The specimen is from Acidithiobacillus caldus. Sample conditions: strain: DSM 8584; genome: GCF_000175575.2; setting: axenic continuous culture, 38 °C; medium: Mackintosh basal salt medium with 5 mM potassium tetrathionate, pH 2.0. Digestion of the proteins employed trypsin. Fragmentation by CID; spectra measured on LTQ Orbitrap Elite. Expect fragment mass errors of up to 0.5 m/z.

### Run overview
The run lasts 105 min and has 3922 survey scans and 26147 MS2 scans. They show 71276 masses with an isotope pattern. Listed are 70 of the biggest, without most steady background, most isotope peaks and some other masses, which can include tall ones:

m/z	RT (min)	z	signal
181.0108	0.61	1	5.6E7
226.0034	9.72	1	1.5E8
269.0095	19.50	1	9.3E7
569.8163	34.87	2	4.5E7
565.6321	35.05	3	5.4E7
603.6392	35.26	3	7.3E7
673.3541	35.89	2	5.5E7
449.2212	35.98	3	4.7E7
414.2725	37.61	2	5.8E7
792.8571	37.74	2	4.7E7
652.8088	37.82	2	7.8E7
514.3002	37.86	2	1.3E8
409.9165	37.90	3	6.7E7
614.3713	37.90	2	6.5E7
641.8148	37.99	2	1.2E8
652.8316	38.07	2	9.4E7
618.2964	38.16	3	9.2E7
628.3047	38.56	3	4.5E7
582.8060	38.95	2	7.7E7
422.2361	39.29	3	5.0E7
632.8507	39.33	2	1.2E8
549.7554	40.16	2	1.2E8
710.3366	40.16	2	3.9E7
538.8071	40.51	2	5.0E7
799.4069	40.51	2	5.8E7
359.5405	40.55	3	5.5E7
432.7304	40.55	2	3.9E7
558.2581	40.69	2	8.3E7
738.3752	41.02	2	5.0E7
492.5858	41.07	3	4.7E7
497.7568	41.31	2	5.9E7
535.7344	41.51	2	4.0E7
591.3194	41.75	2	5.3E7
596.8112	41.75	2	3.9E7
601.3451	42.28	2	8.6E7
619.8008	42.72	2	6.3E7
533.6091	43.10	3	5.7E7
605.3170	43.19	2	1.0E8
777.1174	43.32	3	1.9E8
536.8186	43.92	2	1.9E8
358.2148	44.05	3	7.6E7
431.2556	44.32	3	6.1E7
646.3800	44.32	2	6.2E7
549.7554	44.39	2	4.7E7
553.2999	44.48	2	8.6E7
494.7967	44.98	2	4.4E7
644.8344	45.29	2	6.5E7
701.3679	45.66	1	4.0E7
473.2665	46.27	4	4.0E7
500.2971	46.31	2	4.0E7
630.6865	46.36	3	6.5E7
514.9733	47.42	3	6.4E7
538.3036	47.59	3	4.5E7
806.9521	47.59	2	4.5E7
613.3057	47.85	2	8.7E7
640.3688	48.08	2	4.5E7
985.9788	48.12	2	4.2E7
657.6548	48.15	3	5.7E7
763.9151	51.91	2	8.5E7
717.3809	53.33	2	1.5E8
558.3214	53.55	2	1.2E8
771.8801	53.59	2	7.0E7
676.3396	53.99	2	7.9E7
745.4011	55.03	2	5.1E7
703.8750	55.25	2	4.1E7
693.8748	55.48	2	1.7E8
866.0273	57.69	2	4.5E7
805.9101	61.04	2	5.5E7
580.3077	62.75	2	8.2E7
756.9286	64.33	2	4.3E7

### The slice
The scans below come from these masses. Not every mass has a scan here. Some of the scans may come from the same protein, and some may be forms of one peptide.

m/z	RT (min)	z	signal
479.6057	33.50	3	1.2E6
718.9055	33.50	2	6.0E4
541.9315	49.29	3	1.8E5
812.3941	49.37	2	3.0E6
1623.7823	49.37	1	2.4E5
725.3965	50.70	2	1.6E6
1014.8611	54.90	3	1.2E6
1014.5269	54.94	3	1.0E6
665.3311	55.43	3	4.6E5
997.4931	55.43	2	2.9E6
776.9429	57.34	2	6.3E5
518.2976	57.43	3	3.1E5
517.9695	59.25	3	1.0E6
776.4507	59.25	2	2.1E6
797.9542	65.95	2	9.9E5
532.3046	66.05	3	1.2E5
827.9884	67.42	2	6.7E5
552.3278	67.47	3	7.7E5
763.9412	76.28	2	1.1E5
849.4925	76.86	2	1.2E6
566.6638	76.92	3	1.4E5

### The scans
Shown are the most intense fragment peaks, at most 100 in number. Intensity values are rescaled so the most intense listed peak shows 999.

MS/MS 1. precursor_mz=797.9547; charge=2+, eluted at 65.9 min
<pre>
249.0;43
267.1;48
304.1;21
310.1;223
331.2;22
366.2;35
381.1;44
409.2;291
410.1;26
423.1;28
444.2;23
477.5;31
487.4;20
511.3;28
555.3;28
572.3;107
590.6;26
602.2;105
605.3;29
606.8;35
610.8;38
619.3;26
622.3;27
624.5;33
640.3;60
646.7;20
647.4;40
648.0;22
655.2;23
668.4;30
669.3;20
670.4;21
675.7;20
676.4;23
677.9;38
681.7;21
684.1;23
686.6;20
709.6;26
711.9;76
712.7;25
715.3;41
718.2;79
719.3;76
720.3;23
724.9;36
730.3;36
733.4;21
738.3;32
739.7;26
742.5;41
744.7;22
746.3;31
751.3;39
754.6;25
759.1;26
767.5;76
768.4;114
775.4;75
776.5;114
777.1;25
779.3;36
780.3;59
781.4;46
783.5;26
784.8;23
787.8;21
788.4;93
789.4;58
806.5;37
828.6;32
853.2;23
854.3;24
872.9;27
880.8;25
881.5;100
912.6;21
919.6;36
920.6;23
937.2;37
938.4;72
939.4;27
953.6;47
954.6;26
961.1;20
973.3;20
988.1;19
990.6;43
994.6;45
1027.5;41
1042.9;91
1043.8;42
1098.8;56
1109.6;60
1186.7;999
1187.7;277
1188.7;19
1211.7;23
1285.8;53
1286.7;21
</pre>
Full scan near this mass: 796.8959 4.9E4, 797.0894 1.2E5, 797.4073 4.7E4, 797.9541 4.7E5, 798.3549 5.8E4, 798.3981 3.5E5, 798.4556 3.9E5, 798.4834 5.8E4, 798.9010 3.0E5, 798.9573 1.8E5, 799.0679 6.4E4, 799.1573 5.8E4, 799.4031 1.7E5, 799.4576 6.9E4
Best match: (+43.01)-EHVPVAIYLVNGIK (0.90)
Protein: RNA-binding protein Hfq (hfq, A0A1E7YTU3)
Annotation: y7 806.5 | y8 919.6 | y9 990.6 | y11 1186.7 | y12 1285.8 | b2 310.1 | b3 409.2 | b5 605.3 | b6 676.4 | a3 381.1 | b3 isotope 410.1 | y8 isotope 920.6 | y11 isotope 1187.7 | y12 isotope 1286.7

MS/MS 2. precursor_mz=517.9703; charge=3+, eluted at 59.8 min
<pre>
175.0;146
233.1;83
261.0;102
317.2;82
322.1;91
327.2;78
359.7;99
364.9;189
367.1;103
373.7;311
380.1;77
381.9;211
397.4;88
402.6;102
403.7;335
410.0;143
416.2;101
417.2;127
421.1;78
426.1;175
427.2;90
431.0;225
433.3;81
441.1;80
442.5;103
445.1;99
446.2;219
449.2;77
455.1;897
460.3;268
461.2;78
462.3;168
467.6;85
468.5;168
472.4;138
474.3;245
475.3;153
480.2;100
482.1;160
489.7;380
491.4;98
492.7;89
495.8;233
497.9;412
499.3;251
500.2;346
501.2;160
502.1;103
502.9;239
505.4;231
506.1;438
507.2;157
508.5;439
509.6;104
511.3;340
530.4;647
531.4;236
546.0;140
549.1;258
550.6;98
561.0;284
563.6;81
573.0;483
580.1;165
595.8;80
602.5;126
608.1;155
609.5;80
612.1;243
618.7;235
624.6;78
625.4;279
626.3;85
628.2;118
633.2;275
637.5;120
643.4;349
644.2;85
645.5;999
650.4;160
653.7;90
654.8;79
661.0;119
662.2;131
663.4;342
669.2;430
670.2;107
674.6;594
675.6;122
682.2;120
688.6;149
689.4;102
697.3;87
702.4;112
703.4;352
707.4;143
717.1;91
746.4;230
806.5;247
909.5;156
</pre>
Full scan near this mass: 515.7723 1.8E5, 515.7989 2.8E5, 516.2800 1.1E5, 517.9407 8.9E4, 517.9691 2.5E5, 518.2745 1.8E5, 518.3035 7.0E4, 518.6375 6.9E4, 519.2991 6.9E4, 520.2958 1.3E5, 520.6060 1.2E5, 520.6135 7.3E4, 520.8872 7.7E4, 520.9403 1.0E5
Best match: EHVPVAIYLVNGIK (0.99)
Protein: RNA-binding protein Hfq (hfq, A0A1E7YTU3)
Annotation: y3 317.2 | y5 530.4 | y6 643.4 | y7 806.5 | y7^2 403.7 | y8^2 460.3 | y9^2 495.8 | b6 633.2 | b7 746.4 | b7^2 373.7 | b8 909.5 | b8^2 455.1 | b13^2 703.4 | b11-H2O^2 609.5 | y5 isotope 531.4 | y6 isotope 644.2

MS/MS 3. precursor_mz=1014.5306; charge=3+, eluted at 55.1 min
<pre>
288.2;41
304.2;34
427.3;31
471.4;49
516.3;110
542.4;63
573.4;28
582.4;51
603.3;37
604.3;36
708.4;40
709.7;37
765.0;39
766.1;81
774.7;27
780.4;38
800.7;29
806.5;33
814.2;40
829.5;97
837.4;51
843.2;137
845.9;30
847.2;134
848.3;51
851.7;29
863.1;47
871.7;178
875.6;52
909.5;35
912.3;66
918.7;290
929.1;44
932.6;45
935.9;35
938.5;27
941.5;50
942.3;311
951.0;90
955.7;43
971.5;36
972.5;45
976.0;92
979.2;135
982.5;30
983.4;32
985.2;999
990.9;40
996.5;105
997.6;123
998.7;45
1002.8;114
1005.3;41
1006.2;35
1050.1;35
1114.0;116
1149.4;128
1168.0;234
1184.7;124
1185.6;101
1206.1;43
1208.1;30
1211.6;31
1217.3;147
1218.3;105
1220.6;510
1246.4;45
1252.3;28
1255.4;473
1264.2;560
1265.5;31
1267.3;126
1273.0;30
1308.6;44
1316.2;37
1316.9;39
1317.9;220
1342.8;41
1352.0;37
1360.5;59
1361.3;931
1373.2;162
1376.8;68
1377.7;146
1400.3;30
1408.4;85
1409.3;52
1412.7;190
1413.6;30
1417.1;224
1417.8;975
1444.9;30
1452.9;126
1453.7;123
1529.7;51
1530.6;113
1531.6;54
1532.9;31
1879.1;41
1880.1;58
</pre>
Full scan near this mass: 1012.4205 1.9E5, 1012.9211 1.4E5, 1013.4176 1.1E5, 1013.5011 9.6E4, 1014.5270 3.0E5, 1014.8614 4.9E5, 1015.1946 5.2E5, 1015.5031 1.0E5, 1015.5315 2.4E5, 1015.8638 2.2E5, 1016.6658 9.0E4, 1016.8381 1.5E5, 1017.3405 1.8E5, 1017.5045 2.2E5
Best match: HAISTVVPSRDVRLPLPEEEAAASPEAEA (0.99)
Protein: RNA-binding protein Hfq (hfq, A0A1E7YTU3)
Annotation: y5 516.3 | y6 603.3 | y18 1879.1 | y19^2 997.6 | y22^2 1168.0 | y23^2 1217.3 | y27^2 1417.1 | y28^2 1452.9 | b7 708.4 | b11^2 582.4 | b16^2 871.7 | b20^2 1114.0 | b21^2 1149.4 | b22^2 1184.7 | b23^2 1220.6 | b24^3 843.2 | b26^2 1376.8 | b27^2 1412.7 | b27^3 942.3 | y27-H2O^2 1408.4 | b3-H2O 304.2 | b18-H2O^2 or b18-NH3^2 976.0 | y18 isotope 1880.1

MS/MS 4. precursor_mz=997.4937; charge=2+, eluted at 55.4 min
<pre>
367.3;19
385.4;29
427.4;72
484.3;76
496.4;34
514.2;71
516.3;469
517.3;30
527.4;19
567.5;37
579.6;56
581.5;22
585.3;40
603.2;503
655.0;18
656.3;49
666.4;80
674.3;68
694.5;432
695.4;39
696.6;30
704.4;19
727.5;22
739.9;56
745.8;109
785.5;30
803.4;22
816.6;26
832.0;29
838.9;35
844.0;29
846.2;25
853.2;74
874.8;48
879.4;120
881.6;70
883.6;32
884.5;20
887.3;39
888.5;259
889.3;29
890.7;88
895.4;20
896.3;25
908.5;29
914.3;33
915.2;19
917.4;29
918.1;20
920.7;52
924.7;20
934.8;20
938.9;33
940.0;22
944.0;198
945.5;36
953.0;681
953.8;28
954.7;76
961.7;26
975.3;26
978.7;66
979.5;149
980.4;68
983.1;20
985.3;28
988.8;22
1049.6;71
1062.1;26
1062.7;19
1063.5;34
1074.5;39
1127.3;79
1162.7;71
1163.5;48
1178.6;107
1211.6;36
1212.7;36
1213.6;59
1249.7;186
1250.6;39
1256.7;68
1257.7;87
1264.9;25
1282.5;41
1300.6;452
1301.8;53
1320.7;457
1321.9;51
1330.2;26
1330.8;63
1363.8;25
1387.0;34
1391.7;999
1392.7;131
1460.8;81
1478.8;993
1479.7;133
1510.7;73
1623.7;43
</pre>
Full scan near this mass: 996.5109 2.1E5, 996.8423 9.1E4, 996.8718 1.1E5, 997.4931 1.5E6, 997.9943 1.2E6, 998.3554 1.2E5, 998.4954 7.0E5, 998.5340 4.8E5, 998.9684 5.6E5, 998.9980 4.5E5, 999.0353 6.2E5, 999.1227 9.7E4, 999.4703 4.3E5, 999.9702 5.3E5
Relative to scan 3, the neutral mass is about 1047.60 Da lighter. Recurring here: that scan's y5 and y6. Shifted by that mass, divided by the ion's charge: that scan's b27^2 to 888.5 (b17^2 here).
Best match: DVRLPLPEEEAAASPEAEA (0.99)
Protein: RNA-binding protein Hfq (hfq, A0A1E7YTU3)
Annotation: y5 516.3 | y6 603.2 | y7 674.3 | y10 945.5 | y11 1074.5 | y13 1300.6 | y15 1510.7 | y16 1623.7 | y17^2 890.7 | b4 484.3 | b6 694.5 | b9 1049.6 | b10 1178.6 | b11 1249.7 | b12 1320.7 | b13 1391.7 | b14 1478.8 | b17^2 888.5 | b18^2 953.0 | y6-H2O 585.3 | y7-H2O 656.3 | y13-H2O 1282.5 | b14-H2O 1460.8 | b18-H2O^2 944.0 | a6 666.4 | y5 isotope 517.3 | b6 isotope 695.4 | b11 isotope 1250.6 | y13 isotope 1301.8 | b12 isotope 1321.9 | b13 isotope 1392.7 | b14 isotope 1479.7

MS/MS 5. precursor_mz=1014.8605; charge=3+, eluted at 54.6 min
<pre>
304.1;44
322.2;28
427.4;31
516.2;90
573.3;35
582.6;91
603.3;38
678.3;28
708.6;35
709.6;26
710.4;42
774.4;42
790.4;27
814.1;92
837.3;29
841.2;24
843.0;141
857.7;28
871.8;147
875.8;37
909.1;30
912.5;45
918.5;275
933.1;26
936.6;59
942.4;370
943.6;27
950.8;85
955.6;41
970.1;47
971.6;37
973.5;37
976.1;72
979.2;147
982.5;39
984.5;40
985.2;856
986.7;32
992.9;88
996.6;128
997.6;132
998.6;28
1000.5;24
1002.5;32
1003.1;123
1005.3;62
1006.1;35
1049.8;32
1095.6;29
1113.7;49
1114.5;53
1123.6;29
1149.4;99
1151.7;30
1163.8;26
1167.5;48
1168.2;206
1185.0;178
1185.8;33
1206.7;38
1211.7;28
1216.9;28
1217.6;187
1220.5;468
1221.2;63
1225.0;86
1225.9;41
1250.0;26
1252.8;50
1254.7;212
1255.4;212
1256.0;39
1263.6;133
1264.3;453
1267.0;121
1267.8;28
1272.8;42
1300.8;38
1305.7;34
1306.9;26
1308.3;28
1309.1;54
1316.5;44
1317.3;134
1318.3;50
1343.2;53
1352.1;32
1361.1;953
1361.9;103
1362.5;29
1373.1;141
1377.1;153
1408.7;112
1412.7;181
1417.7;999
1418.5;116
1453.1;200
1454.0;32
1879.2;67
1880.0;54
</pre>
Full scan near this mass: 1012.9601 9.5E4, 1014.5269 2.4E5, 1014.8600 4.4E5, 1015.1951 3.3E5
Best match: unidentified

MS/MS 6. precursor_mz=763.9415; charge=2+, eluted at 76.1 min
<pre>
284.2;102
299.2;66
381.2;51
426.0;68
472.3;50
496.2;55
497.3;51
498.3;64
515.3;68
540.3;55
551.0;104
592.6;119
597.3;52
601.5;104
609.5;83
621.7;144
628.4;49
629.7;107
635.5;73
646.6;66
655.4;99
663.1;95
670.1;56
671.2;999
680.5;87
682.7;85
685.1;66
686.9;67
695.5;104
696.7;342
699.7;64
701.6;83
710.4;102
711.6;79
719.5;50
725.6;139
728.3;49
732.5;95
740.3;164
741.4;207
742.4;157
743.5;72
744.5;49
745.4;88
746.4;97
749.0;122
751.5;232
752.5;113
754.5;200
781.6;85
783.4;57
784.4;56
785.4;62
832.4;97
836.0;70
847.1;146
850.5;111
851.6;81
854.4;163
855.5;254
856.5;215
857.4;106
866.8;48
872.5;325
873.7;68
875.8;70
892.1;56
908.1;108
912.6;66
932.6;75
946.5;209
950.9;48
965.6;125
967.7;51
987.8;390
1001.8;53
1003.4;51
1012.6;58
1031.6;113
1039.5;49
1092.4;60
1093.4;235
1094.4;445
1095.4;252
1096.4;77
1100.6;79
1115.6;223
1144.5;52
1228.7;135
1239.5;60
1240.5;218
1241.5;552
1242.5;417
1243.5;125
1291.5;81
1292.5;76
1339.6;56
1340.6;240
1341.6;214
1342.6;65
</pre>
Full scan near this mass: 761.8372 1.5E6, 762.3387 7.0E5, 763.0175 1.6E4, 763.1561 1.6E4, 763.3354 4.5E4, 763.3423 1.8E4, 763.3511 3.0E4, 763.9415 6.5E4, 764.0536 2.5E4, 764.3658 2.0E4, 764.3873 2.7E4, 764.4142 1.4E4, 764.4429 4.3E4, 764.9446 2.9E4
Best match: GQILQDPFLNLLR (0.95)
Protein: RNA-binding protein Hfq (hfq, A0A1E7YTU3)
Annotation: y4 515.3 | y5 628.4 | y7 872.5 | y8 987.8 | y9 1115.6 | y10 1228.7 | y11^2 671.2 | b3 299.2 | b5 540.3 | b6 655.4 | b9 1012.6 | b11 1239.5 | y4-NH3 498.3 | y7-NH3 855.5 | y7 isotope 873.7

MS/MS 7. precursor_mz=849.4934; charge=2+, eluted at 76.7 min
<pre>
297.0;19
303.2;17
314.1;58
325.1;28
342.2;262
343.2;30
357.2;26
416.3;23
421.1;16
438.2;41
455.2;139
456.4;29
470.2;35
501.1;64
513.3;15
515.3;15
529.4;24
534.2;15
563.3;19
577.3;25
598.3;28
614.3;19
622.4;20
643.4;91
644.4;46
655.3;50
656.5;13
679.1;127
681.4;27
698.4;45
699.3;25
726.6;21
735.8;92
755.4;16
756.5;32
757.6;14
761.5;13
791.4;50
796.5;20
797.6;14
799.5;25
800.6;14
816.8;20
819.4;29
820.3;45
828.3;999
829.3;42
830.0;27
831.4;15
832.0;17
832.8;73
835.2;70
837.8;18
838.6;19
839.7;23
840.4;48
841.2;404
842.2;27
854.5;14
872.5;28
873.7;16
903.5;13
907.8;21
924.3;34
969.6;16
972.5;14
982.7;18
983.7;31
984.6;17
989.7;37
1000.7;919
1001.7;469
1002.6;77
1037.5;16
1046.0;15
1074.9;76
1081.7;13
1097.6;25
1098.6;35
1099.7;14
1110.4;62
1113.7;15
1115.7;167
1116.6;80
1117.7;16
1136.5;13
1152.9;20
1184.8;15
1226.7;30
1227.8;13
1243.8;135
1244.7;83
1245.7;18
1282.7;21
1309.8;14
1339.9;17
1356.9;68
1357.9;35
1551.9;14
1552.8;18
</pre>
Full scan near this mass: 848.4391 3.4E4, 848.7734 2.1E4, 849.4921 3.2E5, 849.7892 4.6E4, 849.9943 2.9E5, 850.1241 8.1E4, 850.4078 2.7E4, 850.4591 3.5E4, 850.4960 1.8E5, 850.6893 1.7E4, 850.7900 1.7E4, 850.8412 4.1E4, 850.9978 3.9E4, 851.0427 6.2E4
Best match: (+43.01)-GQILQDPFLNLLRK (0.85)
Protein: RNA-binding protein Hfq (hfq, A0A1E7YTU3)
Annotation: y3 416.3 | y4 529.4 | y5 643.4 | y6 756.5 | y8 1000.7 | y9 1115.7 | y10 1243.8 | y11 1356.9 | y11^2 679.1 | y12^2 735.8 | y13^2 799.5 | b3 342.2 | b4 455.2 | b6 698.4 | b11 1282.7 | y8-NH3 983.7 | y9-H2O 1097.6 | y9-NH3 1098.6 | y10-NH3 1226.7 | b3-NH3 325.1 | b4-NH3 438.2 | b6-NH3 681.4 | a3 314.1 | b4 isotope 456.4 | y5 isotope 644.4 | b6 isotope 699.3 | y6 isotope 757.6 | y8-NH3 isotope 984.6 | y8 isotope 1001.7 | y9-NH3 isotope 1099.7 | y9 isotope 1116.6 | y10-NH3 isotope 1227.8 | y10 isotope 1244.7 | y11 isotope 1357.9

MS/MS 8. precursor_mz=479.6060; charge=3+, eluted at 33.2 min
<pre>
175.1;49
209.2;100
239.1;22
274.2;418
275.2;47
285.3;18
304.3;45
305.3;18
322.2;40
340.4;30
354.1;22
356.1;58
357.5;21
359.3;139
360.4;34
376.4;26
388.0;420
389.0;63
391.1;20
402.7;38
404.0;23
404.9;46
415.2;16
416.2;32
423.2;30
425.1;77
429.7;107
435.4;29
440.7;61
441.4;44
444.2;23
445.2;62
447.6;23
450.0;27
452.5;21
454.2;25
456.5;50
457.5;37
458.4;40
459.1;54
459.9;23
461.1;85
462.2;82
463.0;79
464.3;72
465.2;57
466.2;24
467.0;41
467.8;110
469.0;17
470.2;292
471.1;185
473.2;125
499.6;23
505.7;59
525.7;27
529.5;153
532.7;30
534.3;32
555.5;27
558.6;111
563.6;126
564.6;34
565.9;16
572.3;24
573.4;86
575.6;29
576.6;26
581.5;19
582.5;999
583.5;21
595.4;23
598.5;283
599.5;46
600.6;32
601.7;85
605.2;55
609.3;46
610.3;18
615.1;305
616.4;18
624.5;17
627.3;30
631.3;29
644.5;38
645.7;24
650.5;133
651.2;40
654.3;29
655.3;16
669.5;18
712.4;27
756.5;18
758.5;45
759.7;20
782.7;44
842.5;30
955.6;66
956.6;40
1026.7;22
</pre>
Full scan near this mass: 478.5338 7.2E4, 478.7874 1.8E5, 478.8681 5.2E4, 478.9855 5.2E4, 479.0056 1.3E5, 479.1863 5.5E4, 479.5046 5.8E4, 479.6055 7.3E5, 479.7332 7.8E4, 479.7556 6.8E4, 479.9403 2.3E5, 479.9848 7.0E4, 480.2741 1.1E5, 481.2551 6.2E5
Against scan 3, the neutral mass is about 1604.77 Da lighter. Shared peaks include scan 3's b11^2. Moved by the same mass, divided by the ion's charge: scan 3's y18 to 274.2 (y2 here), y27^2 to 615.1 (y11^2 here), y28^2 to 650.5 (y12^2 here).
Best match: HAISTVVPSRDVR (0.98)
Protein: RNA-binding protein Hfq (hfq, A0A1E7YTU3)
Annotation: y1 175.1 | y2 274.2 | y10^2 558.6 | y11^2 615.1 | y12^2 650.5 | b2 209.2 | b3 322.2 | b6 609.3 | b11^2 582.5 | b11-H2O^2 573.4 | b6 isotope 610.3

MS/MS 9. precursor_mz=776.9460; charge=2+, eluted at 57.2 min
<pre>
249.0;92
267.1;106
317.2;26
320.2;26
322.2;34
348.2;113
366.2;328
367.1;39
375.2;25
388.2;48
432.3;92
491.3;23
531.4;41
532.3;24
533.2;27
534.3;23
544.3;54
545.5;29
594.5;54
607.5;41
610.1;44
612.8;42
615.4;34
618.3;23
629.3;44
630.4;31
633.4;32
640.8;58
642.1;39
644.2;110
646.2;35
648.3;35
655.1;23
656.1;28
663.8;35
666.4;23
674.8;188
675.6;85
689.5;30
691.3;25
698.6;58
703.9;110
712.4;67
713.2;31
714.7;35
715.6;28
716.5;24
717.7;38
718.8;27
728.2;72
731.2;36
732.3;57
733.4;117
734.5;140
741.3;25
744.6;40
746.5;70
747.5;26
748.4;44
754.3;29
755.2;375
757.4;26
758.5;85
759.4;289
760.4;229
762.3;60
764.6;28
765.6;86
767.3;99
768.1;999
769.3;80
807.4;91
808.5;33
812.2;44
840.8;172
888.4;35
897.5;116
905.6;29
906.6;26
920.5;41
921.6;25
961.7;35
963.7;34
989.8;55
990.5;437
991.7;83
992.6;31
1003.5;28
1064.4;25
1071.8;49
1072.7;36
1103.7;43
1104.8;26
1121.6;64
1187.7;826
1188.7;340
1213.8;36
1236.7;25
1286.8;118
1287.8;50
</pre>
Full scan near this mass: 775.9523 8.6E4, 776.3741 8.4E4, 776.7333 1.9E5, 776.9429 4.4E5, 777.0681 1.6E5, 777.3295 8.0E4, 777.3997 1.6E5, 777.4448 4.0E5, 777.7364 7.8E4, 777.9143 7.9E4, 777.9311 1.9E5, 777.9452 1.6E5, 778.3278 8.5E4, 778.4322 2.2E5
Against scan 2, this peptide measures about 0.99 Da heavier. Shared peaks include scan 2's b6, b7, b13^2 and y3.
Best match: EHVPVAIYLVN(+0.98)GIK (0.98)
Protein: RNA-binding protein Hfq (hfq, A0A1E7YTU3)
Annotation: y3 317.2 | y4 432.3 | y5 531.4 | y7 807.4 | y8 920.5 | y11 1187.7 | y12 1286.8 | b2 267.1 | b3 366.2 | b6 633.4 | b7 746.5 | b10 1121.6 | b11 1236.7 | b13^2 703.9 | b2-H2O 249.0 | b3-H2O 348.2 | b5-H2O 544.3 | b6-H2O 615.4 | b10-H2O 1103.7 | y12^2 or y6 644.2 | parent-H2O^2 768.1 | b3 isotope 367.1 | b7 isotope 747.5 | y7 isotope 808.5 | y8 isotope 921.6 | b10-H2O isotope 1104.8 | y11 isotope 1188.7 | y12 isotope 1287.8

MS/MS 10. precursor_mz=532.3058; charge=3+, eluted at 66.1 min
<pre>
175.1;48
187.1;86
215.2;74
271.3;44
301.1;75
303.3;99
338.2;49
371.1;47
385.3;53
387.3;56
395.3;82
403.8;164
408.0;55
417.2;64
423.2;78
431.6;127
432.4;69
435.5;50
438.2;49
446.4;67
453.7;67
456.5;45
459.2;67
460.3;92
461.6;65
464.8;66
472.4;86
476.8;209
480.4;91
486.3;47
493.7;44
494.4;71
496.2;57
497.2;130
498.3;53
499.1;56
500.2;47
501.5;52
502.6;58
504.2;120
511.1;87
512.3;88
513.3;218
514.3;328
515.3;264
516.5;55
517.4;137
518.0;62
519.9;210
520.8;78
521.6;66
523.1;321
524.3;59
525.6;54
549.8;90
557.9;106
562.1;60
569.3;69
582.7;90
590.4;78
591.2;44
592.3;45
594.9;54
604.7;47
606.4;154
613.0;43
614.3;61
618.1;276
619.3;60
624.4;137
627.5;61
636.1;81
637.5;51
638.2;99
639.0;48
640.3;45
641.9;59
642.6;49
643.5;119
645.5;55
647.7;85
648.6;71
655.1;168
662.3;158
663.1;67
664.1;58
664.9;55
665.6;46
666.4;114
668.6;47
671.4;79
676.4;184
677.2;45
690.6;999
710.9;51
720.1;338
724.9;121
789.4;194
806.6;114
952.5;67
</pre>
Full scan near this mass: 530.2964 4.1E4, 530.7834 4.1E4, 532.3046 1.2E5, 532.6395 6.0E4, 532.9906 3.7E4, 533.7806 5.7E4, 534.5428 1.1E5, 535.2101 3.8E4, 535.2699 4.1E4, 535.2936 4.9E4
Compared with scan 2, this peptide measures about 43.01 Da heavier. Shared peaks include that scan's y7, y7^2 and y8^2. Shifted by that mass, divided by the ion's charge: that scan's b6 to 676.4, b7 to 789.4, b7^2 to 395.3, b8 to 952.5, b8^2 to 476.8.
Best match: (+43.01)-EHVPVAIYLVNGIK (0.75)
Protein: RNA-binding protein Hfq (hfq, A0A1E7YTU3), if the peptide is right
Annotation: y4 431.6 | y7 806.6 | y7^2 403.8 | y8^2 460.3 | b5^2 303.3 | b6 676.4 | b7 789.4 | b7^2 395.3 | b8 952.5 | b8^2 476.8 | b13^2 724.9 | y5-NH3 513.3 | y6 or y12^2 643.5 | b6 isotope 677.2

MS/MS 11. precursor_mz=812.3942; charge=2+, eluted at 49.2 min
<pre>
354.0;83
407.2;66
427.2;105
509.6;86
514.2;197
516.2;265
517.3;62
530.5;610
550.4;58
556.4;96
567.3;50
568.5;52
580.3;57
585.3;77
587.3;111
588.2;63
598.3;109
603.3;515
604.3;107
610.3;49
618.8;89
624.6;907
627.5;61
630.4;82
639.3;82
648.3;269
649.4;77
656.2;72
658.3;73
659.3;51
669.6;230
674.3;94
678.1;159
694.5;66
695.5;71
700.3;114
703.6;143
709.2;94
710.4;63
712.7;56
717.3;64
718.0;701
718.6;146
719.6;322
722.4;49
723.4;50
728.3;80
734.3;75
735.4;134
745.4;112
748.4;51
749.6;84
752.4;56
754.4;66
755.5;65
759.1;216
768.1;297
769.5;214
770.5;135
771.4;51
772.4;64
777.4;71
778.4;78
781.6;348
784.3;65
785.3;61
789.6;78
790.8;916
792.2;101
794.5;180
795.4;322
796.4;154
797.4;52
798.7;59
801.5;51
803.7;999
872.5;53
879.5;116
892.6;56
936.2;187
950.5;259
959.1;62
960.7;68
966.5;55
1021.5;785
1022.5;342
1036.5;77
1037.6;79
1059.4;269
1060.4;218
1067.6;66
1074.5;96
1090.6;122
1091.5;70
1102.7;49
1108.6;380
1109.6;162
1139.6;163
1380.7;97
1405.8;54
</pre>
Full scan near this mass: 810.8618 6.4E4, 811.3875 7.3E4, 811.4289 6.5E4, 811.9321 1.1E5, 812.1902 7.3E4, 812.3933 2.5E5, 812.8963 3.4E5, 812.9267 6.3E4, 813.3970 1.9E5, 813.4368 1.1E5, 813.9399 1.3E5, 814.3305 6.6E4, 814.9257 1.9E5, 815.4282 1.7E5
Compared with scan 4, the neutral mass is about 370.20 Da lighter. The peaks in common include that scan's y5, y6, y7 and y11. Moved by the same mass: that scan's b11 to 879.5 (b8 here), b12 to 950.5 (b9 here), b13 to 1021.5 (b10 here), b14 to 1108.6 (b11 here).
Best match: LPLPEEEAAASPEAEA (0.90)
Protein: RNA-binding protein Hfq (hfq, A0A1E7YTU3)
Annotation: y5 516.2 | y6 603.3 | y7 674.3 | y8 745.4 | y11 1074.5 | b5 550.4 | b8 879.5 | b9 950.5 | b10 1021.5 | b11 1108.6 | b14 1405.8 | y6-H2O 585.3 | y7-H2O 656.2 | b11-H2O 1090.6 | parent-H2O^2 803.7 | y5 isotope 517.3 | y6 isotope 604.3 | b10 isotope 1022.5 | b11-H2O isotope 1091.5 | b11 isotope 1109.6

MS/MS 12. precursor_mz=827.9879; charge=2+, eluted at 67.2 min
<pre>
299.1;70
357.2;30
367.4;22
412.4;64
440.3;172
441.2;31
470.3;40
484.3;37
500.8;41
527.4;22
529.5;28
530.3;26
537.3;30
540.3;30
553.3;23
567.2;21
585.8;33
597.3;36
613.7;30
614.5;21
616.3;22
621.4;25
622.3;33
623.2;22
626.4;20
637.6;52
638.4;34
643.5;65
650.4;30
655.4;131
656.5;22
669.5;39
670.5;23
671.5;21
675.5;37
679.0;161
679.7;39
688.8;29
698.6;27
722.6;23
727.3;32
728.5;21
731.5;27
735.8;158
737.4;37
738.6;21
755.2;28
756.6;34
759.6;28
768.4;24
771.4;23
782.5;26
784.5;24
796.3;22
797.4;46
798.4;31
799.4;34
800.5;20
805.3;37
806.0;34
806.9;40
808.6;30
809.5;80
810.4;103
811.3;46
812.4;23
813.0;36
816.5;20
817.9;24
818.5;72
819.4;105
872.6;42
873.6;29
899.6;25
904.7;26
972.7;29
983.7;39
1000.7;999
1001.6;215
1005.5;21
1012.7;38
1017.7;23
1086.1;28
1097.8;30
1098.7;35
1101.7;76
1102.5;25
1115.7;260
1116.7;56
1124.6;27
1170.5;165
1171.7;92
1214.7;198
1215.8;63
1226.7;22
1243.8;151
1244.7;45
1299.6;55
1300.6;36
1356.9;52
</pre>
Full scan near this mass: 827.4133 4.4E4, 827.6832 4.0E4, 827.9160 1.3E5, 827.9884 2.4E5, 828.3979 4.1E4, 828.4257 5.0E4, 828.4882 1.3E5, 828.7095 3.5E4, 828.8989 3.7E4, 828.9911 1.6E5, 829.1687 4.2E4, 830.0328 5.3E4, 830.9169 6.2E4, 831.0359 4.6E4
Compared with scan 7, the neutral mass is about 43.01 Da lighter. Shared peaks include scan 7's y5, y6, y8, y9, y10, y11, y11^2 and y12^2. Moved by the same mass: that scan's b3 to 299.1, b4 to 412.4, b6 to 655.4.
Best match: GQILQDPFLNLLRK (0.99)
Protein: RNA-binding protein Hfq (hfq, A0A1E7YTU3)
Annotation: y4 529.5 | y5 643.5 | y6 756.6 | y8 1000.7 | y9 1115.7 | y10 1243.8 | y11 1356.9 | y11^2 679.0 | y12^2 735.8 | b3 299.1 | b4 412.4 | b5 540.3 | b6 655.4 | b8 899.6 | b9 1012.7 | y5-NH3 626.4 | y8-NH3 983.7 | y10-NH3 1226.7 | b6 isotope 656.5 | y8 isotope 1001.6 | y9 isotope 1116.7 | y10 isotope 1244.7

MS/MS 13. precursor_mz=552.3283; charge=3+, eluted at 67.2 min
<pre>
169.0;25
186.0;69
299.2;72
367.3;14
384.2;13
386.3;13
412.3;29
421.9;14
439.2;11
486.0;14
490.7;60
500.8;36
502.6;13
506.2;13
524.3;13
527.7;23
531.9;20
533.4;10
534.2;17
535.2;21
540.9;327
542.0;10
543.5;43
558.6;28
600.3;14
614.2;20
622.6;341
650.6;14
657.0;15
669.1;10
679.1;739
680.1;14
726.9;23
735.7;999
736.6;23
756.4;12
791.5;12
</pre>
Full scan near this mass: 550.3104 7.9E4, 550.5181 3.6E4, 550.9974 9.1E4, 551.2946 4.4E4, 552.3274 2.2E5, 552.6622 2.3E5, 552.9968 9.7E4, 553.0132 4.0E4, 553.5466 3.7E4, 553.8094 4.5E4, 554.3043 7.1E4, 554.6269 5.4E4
The same neutral mass as scan 12, at another charge and at about the same time. The peaks in common include that scan's b3, b4, y11^2 and y12^2.
Best match: GQILQDPFLNLLRK (0.90)
Protein: RNA-binding protein Hfq (hfq, A0A1E7YTU3)
Annotation: y8^2 500.8 | y9^2 558.6 | y10^2 622.6 | y11^2 679.1 | y12^2 735.7 | y12^3 490.7 | b2 186.0 | b3 299.2 | b4 412.3 | b2-NH3 169.0

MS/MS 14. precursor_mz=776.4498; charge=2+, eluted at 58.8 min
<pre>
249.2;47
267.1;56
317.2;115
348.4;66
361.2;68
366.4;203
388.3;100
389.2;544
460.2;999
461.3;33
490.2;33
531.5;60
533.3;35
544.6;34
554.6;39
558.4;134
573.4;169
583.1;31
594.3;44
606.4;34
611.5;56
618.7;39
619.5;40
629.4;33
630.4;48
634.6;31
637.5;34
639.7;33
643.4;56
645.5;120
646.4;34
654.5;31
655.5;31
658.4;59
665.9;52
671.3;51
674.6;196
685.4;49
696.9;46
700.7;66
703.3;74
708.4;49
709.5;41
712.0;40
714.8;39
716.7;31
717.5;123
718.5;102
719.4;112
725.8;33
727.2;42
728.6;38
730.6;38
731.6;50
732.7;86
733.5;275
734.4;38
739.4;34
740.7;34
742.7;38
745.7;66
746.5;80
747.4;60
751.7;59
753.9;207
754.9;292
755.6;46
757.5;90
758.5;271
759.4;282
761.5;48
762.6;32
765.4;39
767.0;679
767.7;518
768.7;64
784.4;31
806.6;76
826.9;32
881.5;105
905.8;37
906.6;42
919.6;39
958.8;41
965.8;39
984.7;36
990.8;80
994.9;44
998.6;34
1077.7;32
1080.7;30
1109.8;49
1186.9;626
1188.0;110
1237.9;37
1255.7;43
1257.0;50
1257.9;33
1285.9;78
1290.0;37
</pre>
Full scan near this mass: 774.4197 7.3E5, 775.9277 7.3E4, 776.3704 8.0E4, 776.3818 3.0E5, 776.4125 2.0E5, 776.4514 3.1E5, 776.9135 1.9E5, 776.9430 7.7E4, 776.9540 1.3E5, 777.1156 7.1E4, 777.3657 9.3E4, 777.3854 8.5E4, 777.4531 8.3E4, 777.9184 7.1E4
Same neutral mass as scan 2, at another charge. Shared peaks include that scan's b7, y3, y7 and y8^2.
Best match: EHVPVAIYLVNGIK (0.95)
Protein: RNA-binding protein Hfq (hfq, A0A1E7YTU3)
Annotation: y3 317.2 | y7 806.6 | y8^2 460.2 | y9 990.8 | y11 1186.9 | y12 1285.9 | b3 366.4 | b7 746.5 | b2-H2O 249.2 | b3-H2O 348.4 | b5-H2O 544.6 | b7-H2O 728.6 | a8 881.5 | parent-H2O^2 767.0 | y11 isotope 1188.0

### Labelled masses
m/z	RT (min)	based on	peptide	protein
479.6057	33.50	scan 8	HAISTVVPSRDVR	hfq
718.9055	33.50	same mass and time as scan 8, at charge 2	HAISTVVPSRDVR	hfq
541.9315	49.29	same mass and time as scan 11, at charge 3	LPLPEEEAAASPEAEA	hfq
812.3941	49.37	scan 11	LPLPEEEAAASPEAEA	hfq
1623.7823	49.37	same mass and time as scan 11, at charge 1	LPLPEEEAAASPEAEA	hfq
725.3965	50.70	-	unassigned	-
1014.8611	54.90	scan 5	unassigned	-
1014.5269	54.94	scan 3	HAISTVVPSRDVRLPLPEEEAAASPEAEA	hfq
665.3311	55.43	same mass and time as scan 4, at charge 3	DVRLPLPEEEAAASPEAEA	hfq
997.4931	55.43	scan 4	DVRLPLPEEEAAASPEAEA	hfq
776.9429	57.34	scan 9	EHVPVAIYLVN(+0.98)GIK	hfq
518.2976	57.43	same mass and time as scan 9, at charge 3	EHVPVAIYLVN(+0.98)GIK	hfq
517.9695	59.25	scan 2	EHVPVAIYLVNGIK	hfq
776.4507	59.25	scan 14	EHVPVAIYLVNGIK	hfq
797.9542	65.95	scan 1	(+43.01)-EHVPVAIYLVNGIK	hfq
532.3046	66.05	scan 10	(+43.01)-EHVPVAIYLVNGIK (uncertain)	hfq, if the peptide is right
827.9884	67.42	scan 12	GQILQDPFLNLLRK	hfq
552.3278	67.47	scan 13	GQILQDPFLNLLRK	hfq
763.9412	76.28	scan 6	GQILQDPFLNLLR	hfq
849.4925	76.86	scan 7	(+43.01)-GQILQDPFLNLLRK	hfq
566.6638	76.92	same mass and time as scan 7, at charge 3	(+43.01)-GQILQDPFLNLLRK	hfq

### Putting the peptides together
- Scans 1, 2, 3, 4, 6, 7, 8, 9, 11, 12, 13 and 14: 7 peptides of RNA-binding protein Hfq (hfq, A0A1E7YTU3). These scans cover residues 7-34 and 60-88 of its 88 residues. Scan 10 may belong here too.